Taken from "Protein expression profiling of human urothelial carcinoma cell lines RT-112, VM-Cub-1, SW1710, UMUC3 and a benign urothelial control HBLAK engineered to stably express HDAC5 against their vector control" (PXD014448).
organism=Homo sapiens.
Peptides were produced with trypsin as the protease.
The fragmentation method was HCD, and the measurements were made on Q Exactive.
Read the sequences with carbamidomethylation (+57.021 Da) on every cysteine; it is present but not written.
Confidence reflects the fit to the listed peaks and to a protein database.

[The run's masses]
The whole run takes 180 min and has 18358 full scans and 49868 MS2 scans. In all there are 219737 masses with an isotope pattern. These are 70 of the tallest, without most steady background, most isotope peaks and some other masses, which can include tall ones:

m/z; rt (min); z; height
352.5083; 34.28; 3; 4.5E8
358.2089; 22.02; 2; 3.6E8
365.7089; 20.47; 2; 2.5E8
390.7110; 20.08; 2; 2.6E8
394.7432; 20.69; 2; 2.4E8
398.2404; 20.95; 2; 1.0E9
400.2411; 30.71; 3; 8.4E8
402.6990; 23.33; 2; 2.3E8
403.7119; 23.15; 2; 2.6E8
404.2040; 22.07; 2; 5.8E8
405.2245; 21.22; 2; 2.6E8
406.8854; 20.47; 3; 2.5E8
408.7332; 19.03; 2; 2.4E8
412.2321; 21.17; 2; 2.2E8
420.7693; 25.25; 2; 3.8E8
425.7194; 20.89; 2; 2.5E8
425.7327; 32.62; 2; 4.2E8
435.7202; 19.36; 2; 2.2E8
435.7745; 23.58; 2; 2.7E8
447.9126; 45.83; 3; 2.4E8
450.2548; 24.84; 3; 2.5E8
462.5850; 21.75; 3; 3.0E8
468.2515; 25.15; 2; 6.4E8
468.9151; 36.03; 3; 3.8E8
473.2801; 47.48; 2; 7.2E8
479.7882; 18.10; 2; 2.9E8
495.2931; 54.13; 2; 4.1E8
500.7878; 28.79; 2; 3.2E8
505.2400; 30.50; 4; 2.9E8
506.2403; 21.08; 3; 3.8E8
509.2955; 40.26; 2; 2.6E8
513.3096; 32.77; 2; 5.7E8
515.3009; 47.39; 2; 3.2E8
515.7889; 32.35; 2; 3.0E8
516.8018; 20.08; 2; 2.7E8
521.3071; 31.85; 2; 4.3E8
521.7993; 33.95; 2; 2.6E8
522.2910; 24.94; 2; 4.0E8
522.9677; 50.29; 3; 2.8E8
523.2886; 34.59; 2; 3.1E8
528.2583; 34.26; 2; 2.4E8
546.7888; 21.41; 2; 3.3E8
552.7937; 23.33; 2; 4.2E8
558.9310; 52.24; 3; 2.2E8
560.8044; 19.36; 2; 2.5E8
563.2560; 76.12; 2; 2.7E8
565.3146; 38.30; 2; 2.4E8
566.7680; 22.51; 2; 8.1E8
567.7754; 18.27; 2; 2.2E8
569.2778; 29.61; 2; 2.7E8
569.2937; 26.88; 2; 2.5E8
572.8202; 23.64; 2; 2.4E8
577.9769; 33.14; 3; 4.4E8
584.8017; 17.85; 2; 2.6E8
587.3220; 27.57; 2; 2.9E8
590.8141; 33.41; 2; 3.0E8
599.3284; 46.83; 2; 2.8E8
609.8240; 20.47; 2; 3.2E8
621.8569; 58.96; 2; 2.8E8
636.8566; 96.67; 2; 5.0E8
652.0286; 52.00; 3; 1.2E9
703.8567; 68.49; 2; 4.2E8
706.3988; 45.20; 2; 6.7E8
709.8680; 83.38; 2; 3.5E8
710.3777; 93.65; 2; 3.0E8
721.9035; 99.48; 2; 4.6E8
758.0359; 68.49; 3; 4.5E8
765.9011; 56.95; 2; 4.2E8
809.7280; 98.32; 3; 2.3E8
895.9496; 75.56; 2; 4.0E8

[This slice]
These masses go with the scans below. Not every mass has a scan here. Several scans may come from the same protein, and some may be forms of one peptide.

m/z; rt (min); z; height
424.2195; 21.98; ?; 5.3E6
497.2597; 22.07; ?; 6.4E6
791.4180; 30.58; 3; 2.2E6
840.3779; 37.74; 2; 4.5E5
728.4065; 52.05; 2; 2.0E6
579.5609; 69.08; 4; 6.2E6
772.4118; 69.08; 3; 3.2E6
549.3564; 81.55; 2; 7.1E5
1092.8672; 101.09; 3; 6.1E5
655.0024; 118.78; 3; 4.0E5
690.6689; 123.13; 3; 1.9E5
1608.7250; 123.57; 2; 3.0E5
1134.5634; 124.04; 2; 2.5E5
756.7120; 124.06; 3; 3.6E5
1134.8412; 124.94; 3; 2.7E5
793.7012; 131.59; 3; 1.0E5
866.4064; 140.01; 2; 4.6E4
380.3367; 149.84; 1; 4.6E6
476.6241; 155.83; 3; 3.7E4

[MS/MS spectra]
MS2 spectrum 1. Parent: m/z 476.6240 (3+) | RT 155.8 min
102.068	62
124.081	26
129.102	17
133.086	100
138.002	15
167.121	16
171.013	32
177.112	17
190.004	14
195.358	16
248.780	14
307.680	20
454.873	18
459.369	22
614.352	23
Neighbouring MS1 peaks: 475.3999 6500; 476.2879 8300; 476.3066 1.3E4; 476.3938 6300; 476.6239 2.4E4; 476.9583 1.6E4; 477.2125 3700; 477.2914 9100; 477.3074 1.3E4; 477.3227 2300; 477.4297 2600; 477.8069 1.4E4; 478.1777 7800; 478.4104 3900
Suggested sequence: KAPFQNKQLKPK via the M+1 peak
Conf.: low
Close rivals: -
Source protein: Zinc finger RNA-binding protein (ZFR, Q96KR1), if the peptide is right
Fragment matches: {"129.102": "y1-18", "614.352": "y10^2"}

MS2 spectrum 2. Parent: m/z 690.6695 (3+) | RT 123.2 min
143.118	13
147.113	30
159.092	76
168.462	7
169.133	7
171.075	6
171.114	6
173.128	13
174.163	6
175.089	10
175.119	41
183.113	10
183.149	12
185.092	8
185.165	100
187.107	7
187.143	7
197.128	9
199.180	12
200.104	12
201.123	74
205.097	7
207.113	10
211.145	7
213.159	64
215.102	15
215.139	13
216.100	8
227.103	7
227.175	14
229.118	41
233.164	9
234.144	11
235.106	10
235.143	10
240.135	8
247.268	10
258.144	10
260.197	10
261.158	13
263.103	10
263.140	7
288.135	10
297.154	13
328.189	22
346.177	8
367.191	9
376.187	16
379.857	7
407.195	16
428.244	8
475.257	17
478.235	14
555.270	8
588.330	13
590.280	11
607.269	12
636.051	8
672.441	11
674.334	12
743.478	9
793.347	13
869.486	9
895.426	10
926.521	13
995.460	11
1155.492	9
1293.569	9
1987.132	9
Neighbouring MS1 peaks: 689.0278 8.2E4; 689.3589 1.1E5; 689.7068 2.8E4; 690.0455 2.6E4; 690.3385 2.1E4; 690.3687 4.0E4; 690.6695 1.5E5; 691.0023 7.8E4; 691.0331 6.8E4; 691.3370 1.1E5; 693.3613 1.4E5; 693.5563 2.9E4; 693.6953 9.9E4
Suggested sequence: VIFDIVDLCTTWEAMEK
Conf.: very high
Close rivals: -
Source protein: Aldo-keto reductase family 1 member C3 (AKR1C3, P42330)
Fragment matches: {"147.113": "y1", "159.092": "Imm-W", "185.165": "a2", "213.159": "b2", "258.144": "y2-18", "376.187": "internal IFD", "407.195": "y3", "475.257": "b4", "478.235": "y4", "588.330": "b5", "607.269": "y5", "793.347": "y6", "995.460": "y8", "1155.492": "y9"}

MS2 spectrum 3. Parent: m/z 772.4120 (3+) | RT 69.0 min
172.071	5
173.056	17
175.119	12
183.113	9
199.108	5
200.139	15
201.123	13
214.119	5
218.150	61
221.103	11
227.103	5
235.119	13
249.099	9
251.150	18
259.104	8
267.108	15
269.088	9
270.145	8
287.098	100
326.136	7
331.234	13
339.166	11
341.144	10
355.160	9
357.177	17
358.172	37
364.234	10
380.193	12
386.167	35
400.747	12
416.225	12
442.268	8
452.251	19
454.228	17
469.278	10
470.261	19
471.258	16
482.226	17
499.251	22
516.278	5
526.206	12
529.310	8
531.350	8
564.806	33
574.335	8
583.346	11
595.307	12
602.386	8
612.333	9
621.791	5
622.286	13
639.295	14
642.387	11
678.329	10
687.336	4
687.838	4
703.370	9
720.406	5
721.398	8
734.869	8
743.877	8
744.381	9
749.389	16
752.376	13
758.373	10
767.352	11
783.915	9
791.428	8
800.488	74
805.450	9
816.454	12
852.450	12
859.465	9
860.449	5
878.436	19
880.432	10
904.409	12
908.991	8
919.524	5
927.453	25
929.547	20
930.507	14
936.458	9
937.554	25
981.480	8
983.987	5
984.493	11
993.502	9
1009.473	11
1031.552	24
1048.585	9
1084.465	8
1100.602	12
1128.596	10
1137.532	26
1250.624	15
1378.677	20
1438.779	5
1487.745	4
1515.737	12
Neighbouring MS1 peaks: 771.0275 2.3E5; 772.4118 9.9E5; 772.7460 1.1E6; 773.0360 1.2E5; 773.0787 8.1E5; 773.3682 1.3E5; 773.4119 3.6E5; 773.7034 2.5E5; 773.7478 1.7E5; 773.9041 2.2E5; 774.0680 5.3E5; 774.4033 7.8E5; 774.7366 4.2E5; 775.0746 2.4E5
Suggested sequence: DGNVLLHEMQIQHPTASLIAK
Conf.: very high
Close rivals: -
Source protein: T-complex protein 1 subunit zeta (CCT6A, P40227)
Fragment matches: {"172.071": "internal GN", "173.056": "b2", "199.108": "internal PT", "200.139": "y2-18", "201.123": "y2-17", "214.119": "internal NV", "218.150": "y2", "235.119": "internal HP", "249.099": "internal HE-18", "251.150": "internal LH", "259.104": "a3", "267.108": "internal HE", "269.088": "b3-18", "270.145": "internal PTA", "287.098": "b3", "331.234": "y3", "357.177": "internal PTAS", "358.172": "a4", "364.234": "internal LLH", "380.193": "internal LHE", "386.167": "b4", "400.747": "y8^2", "469.278": "y9^2", "470.261": "internal PTASL", "471.258": "a5", "482.226": "b5-17", "499.251": "b5", "526.206": "internal HEMQ", "531.350": "y5", "583.346": "internal PTASLI", "595.307": "b6-17", "602.386": "y6", "612.333": "b6", "721.398": "a7", "749.389": "b7", "758.373": "b13^2", "783.915": "y14^2", "800.488": "y8", "852.450": "y15^2", "878.436": "b8", "908.991": "y16^2", "927.453": "b17-18^2", "936.458": "b17^2", "937.554": "y9", "981.480": "a9", "983.987": "b18-18^2", "984.493": "b18-17^2", "1009.473": "b9", "1048.585": "y10-17", "1100.602": "y20^2", "1137.532": "b10", "1250.624": "b11", "1378.677": "b12", "1487.745": "a13", "1515.737": "b13"}

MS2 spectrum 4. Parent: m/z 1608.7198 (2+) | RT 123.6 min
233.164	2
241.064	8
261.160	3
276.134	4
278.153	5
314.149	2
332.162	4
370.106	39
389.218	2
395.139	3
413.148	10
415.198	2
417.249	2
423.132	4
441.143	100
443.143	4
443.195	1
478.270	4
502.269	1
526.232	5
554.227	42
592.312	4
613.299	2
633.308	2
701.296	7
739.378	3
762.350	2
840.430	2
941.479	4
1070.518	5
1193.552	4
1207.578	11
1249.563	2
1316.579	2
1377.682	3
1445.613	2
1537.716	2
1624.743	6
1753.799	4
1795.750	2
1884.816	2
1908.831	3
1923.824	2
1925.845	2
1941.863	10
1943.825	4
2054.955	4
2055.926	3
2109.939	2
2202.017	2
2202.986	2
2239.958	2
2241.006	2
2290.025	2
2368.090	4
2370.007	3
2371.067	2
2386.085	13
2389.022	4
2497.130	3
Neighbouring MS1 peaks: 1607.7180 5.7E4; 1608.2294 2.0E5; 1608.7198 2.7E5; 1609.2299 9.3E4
Suggested sequence: unassigned

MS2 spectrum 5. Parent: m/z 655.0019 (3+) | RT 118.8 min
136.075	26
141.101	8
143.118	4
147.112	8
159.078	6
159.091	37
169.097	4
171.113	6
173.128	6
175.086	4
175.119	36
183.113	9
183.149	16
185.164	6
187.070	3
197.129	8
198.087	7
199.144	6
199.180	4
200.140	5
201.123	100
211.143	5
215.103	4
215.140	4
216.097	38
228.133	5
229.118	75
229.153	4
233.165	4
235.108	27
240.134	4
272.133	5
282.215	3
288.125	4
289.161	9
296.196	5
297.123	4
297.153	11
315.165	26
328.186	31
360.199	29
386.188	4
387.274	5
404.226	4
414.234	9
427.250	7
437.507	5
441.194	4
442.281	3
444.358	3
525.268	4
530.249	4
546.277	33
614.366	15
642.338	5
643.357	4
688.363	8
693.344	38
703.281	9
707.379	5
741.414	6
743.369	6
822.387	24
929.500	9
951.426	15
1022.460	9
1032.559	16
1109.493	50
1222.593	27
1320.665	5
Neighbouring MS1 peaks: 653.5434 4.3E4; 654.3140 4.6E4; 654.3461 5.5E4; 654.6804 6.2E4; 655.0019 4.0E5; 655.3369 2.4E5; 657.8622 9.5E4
Suggested sequence: DLVVSQVISAEEFWANR
Conf.: very high
Close rivals: -
Source protein: General transcription factor IIH subunit 1 (GTF2H1, P32780)
Fragment matches: {"159.091": "Imm-W", "175.119": "y1", "198.087": "internal SQ-18", "199.144": "internal VV", "200.140": "internal QV-28", "201.123": "a2", "216.097": "internal SQ", "228.133": "internal QV", "229.118": "b2", "272.133": "y2-17", "289.161": "y2", "297.153": "internal VSQ-18", "315.165": "internal VSQ", "328.186": "b3", "360.199": "y3", "414.234": "internal VVSQ", "427.250": "b4", "546.277": "y4", "642.338": "b6", "693.344": "y5", "741.414": "b7", "822.387": "y6", "951.426": "y7", "1022.460": "y8", "1109.493": "y9", "1222.593": "y10"}

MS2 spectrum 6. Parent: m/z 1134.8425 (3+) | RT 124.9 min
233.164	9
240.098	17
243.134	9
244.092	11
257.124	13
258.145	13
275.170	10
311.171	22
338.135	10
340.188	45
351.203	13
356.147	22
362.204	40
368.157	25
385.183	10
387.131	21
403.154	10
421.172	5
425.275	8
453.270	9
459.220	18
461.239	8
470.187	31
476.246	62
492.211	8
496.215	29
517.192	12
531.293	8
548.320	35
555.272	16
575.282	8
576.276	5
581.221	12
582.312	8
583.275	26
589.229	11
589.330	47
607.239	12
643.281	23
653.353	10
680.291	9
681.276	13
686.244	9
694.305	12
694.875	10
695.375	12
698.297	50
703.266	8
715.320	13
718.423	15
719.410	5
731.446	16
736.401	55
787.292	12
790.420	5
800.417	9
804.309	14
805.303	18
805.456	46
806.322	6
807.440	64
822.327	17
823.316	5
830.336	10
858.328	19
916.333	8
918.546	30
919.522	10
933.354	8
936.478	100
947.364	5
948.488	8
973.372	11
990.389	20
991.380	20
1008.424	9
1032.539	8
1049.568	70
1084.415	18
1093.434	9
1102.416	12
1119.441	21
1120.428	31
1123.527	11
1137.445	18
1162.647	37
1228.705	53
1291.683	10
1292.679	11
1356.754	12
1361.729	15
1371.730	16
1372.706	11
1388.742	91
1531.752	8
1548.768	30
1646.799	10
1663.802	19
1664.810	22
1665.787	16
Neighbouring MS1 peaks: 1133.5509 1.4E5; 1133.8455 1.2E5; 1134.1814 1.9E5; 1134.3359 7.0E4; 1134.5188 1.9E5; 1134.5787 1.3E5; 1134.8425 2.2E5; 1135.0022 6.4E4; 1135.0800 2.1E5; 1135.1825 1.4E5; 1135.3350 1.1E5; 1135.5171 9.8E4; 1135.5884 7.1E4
Suggested sequence: DQTEESSSLPTESQEEETTENSTLESLSGKK via the M+2 peak
Conf.: very low
Close rivals: DQTEESSSLPTESQ(+0.98)EEETTENSTLESLSGKK via the M+1 peak (very low); DQTEESSSLPTESQEEETTEN(+0.98)STLESLSGKK via the M+1 peak (very low); TCTFTAMCFENM(+15.99)RIMRYEEFISMIFR via the M+2 peak (very low)
Source protein: Metabotropic glycine receptor (GPR158, Q5T848), if the peptide is right
Fragment matches for the leading candidate: {"244.092": "b2", "582.312": "y11^2", "1032.539": "y10-17", "1049.568": "y10", "1292.679": "y12"}

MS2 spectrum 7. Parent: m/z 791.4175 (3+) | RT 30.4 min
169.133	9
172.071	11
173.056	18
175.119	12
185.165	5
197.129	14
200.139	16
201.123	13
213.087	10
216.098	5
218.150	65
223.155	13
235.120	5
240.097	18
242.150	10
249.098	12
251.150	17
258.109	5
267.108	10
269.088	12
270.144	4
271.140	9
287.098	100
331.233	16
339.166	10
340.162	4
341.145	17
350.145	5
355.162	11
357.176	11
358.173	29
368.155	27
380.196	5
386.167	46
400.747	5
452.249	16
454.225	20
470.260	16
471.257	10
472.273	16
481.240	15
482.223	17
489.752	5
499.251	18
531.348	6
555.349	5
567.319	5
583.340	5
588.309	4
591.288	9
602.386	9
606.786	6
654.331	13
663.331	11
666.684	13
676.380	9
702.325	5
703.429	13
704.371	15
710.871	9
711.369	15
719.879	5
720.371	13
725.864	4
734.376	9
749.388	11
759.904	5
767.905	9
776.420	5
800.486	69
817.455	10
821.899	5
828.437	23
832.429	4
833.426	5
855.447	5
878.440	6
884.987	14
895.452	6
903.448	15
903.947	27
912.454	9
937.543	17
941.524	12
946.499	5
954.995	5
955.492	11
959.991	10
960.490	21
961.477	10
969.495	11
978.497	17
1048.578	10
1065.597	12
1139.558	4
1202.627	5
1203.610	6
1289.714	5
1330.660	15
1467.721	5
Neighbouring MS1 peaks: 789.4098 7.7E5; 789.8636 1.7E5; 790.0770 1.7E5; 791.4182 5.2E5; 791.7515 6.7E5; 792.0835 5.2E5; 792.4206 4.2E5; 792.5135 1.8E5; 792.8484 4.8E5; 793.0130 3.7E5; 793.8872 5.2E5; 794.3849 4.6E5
Suggested sequence: none found

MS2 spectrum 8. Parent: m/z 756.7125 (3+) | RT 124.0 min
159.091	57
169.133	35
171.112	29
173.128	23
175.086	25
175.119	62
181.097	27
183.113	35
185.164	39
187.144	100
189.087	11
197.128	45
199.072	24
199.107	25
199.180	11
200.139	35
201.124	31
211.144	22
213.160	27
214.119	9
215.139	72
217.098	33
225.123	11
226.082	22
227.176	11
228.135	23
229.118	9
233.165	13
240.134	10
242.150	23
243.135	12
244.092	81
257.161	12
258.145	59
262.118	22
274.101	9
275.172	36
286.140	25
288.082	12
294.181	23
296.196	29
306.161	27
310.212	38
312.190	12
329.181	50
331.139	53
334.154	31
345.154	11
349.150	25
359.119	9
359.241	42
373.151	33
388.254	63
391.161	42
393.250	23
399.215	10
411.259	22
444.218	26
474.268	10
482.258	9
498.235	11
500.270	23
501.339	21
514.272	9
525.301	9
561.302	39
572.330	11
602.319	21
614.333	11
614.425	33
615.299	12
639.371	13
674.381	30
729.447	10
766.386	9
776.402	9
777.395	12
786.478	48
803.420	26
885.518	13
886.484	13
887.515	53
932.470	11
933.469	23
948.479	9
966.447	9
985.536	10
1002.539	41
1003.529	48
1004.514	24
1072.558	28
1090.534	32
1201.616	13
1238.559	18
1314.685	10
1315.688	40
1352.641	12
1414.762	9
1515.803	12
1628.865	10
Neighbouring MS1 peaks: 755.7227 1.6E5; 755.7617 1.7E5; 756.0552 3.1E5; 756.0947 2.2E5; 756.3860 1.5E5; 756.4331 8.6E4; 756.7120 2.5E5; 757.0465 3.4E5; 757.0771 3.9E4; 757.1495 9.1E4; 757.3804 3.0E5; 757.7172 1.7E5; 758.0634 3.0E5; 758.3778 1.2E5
Suggested sequence: GGFSIFWADDGLDTGDLLLQK
Conf.: very high
Close rivals: -
Source protein: Cytosolic 10-formyltetrahydrofolate dehydrogenase (ALDH1L1, O75891)
Fragment matches: {"159.091": "Imm-W", "257.161": "y2-18", "258.145": "y2-17", "262.118": "b3", "274.101": "internal DTG", "275.172": "y2", "286.140": "internal DGL", "288.082": "internal DDG", "331.139": "b4-18", "349.150": "b4", "359.119": "internal ADDG", "373.151": "internal WAD", "388.254": "y3", "444.218": "b5-18", "501.339": "y4", "614.425": "y5", "729.447": "y6", "786.478": "y7", "887.515": "y8", "985.536": "y9-17", "1002.539": "y9"}

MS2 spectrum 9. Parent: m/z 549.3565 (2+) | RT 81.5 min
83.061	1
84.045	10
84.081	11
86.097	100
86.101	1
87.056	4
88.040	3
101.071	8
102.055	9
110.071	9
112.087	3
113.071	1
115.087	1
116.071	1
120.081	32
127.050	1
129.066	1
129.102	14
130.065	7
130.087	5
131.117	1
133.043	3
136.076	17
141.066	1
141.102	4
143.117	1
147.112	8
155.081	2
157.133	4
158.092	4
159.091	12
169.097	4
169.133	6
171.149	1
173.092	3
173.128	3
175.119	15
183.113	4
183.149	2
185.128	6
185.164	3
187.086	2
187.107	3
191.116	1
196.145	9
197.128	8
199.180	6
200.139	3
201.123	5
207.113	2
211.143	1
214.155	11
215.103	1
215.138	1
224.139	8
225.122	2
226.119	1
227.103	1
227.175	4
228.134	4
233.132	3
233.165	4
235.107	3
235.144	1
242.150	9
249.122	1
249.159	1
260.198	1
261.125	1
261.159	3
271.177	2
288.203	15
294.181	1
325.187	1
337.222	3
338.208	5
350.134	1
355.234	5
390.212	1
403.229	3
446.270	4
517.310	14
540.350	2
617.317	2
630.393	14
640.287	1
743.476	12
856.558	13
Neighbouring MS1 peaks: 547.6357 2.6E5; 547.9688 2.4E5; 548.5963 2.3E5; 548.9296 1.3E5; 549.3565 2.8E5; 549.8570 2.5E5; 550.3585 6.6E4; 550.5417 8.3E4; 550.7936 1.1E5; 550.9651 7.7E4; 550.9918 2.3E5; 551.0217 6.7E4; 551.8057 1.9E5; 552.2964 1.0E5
Suggested sequence: QLLLIAGLTR
Conf.: very high
Close rivals: -
Source protein: Cell division cycle protein 23 homolog (CDC23, Q9UJX2)
Fragment matches: {"84.045": "Imm-Q-17", "86.097": "Imm-L/I", "101.071": "a1", "112.087": "Imm-R-17", "129.066": "internal AG", "157.133": "internal IA-28", "158.092": "y1-17", "175.119": "y1", "185.128": "internal IA", "197.128": "internal LT-18", "199.180": "internal LL-28", "214.155": "a2", "215.138": "internal LT", "224.139": "b2-18", "225.122": "b2-17", "227.175": "internal LL", "242.150": "b2", "337.222": "b3-18", "338.208": "b3-17", "355.234": "b3", "446.270": "y4", "517.310": "y5", "540.350": "p-18^2", "630.393": "y6", "743.476": "y7", "856.558": "y8"}

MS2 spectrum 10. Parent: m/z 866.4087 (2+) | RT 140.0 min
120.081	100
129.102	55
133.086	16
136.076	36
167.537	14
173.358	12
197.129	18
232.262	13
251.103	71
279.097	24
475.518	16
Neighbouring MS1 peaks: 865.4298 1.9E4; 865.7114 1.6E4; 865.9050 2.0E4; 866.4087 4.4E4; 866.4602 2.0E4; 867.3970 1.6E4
Suggested sequence: unidentified

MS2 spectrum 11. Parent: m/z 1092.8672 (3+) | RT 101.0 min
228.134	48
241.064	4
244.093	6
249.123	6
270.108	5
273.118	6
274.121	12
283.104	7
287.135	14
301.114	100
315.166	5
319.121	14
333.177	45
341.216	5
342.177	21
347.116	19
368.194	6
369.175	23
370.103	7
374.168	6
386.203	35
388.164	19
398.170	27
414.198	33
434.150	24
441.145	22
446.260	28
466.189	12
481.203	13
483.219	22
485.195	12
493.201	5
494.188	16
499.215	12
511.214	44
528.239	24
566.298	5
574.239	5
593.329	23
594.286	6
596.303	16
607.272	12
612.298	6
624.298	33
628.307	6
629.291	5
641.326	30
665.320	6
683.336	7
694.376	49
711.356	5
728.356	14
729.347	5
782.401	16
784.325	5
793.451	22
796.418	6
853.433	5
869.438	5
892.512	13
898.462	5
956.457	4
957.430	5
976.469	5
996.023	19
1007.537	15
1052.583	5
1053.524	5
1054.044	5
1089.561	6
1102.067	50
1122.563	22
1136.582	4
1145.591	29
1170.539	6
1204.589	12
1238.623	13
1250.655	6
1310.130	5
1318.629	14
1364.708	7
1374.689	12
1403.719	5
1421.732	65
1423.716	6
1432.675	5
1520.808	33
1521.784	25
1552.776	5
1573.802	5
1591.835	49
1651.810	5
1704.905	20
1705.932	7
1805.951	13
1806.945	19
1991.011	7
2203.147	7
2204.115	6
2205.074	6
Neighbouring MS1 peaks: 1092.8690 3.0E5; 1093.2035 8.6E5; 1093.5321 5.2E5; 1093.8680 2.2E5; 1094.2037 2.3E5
Suggested sequence: GENINICWSPDGQTIAVGNKDDVVTFIDAK
Conf.: very high
Close rivals: -
Source protein: THO complex subunit 3 (THOC3, Q96J01)
Fragment matches: {"228.134": "internal NI", "244.093": "internal EN", "249.123": "internal TF", "270.108": "internal PDG", "273.118": "a3", "274.121": "internal IC", "283.104": "b3-18", "287.135": "internal GQT", "301.114": "b3", "315.166": "y3-18", "319.121": "internal CW-28", "333.177": "y3", "341.216": "internal INI", "342.177": "internal NIN", "347.116": "internal CW", "386.203": "a4", "388.164": "internal NIC", "398.170": "internal PDGQ", "414.198": "b4", "434.150": "internal CWS", "446.260": "y4", "499.215": "internal PDGQT", "511.214": "b5-17", "528.239": "b5", "593.329": "y5", "612.298": "internal PDGQTI", "624.298": "b6-17", "641.326": "b6", "694.376": "y6", "711.356": "y13^2", "784.325": "b7-17", "793.451": "y7", "796.418": "y15^2", "892.512": "y8", "996.023": "y19^2", "1007.537": "y9", "1053.524": "y20^2", "1102.067": "y21^2", "1122.563": "y10", "1136.582": "y22-18^2", "1145.591": "y22^2", "1238.623": "y23^2", "1250.655": "y11", "1310.130": "y24-17^2", "1318.629": "y24^2", "1364.708": "y12", "1403.719": "y13-18", "1421.732": "y13", "1520.808": "y14", "1573.802": "y15-18", "1591.835": "y15", "1704.905": "y16", "1805.951": "y17", "1806.945": "y17 M+1", "1991.011": "y19", "2203.147": "y21"}

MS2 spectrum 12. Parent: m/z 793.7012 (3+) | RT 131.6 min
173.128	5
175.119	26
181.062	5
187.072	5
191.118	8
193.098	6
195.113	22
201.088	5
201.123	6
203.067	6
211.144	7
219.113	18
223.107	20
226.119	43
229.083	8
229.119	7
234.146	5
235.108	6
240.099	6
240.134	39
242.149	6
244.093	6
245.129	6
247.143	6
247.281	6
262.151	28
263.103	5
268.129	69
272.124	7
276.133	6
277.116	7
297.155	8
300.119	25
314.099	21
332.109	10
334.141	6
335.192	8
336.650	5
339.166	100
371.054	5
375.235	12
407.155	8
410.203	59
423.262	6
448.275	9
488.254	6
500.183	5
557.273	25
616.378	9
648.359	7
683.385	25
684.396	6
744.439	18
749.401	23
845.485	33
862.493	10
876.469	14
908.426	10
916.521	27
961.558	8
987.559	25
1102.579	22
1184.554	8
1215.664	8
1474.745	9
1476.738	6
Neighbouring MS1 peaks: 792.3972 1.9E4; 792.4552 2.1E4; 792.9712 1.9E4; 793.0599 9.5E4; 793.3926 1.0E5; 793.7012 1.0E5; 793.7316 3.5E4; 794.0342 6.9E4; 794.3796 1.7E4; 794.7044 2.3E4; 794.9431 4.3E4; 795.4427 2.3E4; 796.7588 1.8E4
Suggested sequence: (+42.01)-SSDFEGYEQDFAVLTAEITSK
Conf.: high
Close rivals: -
Source protein: Vesicle transport through interaction with t-SNAREs homolog 1A (VTI1A, Q96AJ9)
Fragment matches: {"234.146": "y2", "314.099": "b3-18", "332.109": "b3", "335.192": "y3", "448.275": "y4", "648.359": "y6", "749.401": "y7", "862.493": "y8", "961.558": "y9"}

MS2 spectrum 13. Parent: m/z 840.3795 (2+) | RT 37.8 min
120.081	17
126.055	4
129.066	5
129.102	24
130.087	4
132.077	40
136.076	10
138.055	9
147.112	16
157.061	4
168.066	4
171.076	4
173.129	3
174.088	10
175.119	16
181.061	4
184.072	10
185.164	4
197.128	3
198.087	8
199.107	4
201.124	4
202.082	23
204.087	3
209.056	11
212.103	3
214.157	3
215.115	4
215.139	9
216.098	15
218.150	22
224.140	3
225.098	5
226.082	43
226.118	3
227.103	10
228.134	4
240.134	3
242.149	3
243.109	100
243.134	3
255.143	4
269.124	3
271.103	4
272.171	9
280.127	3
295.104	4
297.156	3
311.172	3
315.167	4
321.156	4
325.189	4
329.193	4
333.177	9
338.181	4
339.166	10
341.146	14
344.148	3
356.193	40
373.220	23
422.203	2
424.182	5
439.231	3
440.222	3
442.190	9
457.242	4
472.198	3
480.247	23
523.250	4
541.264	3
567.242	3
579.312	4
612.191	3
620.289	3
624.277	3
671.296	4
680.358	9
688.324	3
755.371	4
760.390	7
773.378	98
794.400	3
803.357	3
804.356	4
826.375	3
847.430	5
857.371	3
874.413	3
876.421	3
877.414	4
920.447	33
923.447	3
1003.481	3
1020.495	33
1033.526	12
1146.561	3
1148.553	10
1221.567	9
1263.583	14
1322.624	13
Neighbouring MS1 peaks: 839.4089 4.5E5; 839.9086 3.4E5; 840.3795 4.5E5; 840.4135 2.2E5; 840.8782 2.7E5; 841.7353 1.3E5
Suggested sequence: NSSQDDLFPTSDTPR
Conf.: very high
Close rivals: -
Source protein: RNA polymerase II-associated protein 3 (RPAP3, Q9H6T3)
Fragment matches: {"120.081": "Imm-F", "174.088": "a2", "175.119": "y1", "184.072": "b2-18", "202.082": "b2", "255.143": "y2-17", "271.103": "b3-18", "272.171": "y2", "356.193": "y3-17", "373.220": "y3", "755.371": "y7-18", "773.378": "y7", "920.447": "y8", "1033.526": "y9", "1148.553": "y10", "1263.583": "y11"}

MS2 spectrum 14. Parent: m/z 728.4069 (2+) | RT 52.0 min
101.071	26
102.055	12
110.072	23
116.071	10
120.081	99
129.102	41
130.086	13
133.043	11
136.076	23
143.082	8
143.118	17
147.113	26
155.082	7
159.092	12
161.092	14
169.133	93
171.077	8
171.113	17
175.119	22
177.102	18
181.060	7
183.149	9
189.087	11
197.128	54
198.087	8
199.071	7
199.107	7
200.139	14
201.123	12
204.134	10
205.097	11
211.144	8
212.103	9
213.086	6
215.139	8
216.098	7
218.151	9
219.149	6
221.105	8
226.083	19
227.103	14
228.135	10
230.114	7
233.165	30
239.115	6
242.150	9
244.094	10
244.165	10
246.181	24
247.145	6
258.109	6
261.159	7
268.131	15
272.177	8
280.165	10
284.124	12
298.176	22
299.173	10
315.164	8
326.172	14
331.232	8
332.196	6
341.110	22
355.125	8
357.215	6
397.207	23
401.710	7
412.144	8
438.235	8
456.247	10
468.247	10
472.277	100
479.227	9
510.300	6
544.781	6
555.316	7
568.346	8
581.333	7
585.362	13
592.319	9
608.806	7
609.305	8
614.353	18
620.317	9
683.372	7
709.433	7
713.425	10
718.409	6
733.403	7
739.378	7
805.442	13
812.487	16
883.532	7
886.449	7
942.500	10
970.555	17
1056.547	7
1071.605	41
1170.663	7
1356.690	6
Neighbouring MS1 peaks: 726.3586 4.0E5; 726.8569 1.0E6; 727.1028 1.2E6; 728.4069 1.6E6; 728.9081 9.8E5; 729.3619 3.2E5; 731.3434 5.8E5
Suggested sequence: STPVTSAVQIPEVK
Conf.: very high
Close rivals: -
Source protein: Zinc finger RNA-binding protein (ZFR, Q96KR1)
Fragment matches: {"101.071": "Imm-Q", "102.055": "Imm-E", "129.102": "y1-18", "130.086": "y1-17", "147.113": "y1", "161.092": "a2", "171.077": "b2-18", "189.087": "b2", "246.181": "y2", "268.131": "b3-18", "280.165": "internal TPV-18", "298.176": "internal TPV", "299.173": "internal AVQ", "326.172": "internal PEV", "357.215": "y3-18", "456.247": "internal PVTSA", "468.247": "b5-18", "472.277": "y4", "555.316": "internal PVTSAV", "585.362": "y5", "713.425": "y6", "812.487": "y7", "883.532": "y8", "970.555": "y9", "1071.605": "y10", "1170.663": "y11"}

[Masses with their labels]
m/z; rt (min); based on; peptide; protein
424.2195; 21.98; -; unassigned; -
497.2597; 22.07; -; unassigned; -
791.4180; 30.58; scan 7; unassigned; -
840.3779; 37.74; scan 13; NSSQDDLFPTSDTPR; RPAP3
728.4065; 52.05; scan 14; STPVTSAVQIPEVK; ZFR
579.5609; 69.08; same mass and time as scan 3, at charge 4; DGNVLLHEMQIQHPTASLIAK; CCT6A
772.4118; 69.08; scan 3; DGNVLLHEMQIQHPTASLIAK; CCT6A
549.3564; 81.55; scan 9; QLLLIAGLTR; CDC23
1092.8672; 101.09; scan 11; GENINICWSPDGQTIAVGNKDDVVTFIDAK; THOC3
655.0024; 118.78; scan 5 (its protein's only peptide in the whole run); DLVVSQVISAEEFWANR; GTF2H1 (rests on one peptide)
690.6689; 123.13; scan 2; VIFDIVDLCTTWEAMEK; AKR1C3
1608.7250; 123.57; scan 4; unassigned; -
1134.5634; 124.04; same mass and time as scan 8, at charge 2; GGFSIFWADDGLDTGDLLLQK; ALDH1L1
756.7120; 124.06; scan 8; GGFSIFWADDGLDTGDLLLQK; ALDH1L1
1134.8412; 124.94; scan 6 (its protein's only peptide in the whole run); DQTEESSSLPTESQEEETTENSTLESLSGKK via the M+2 peak (only a guess); GPR158, if the peptide is right (rests on one peptide)
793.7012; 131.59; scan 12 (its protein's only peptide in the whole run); (+42.01)-SSDFEGYEQDFAVLTAEITSK; VTI1A (rests on one peptide)
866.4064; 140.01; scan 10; unassigned; -
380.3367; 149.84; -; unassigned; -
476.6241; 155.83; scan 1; KAPFQNKQLKPK via the M+1 peak (uncertain); ZFR, if the peptide is right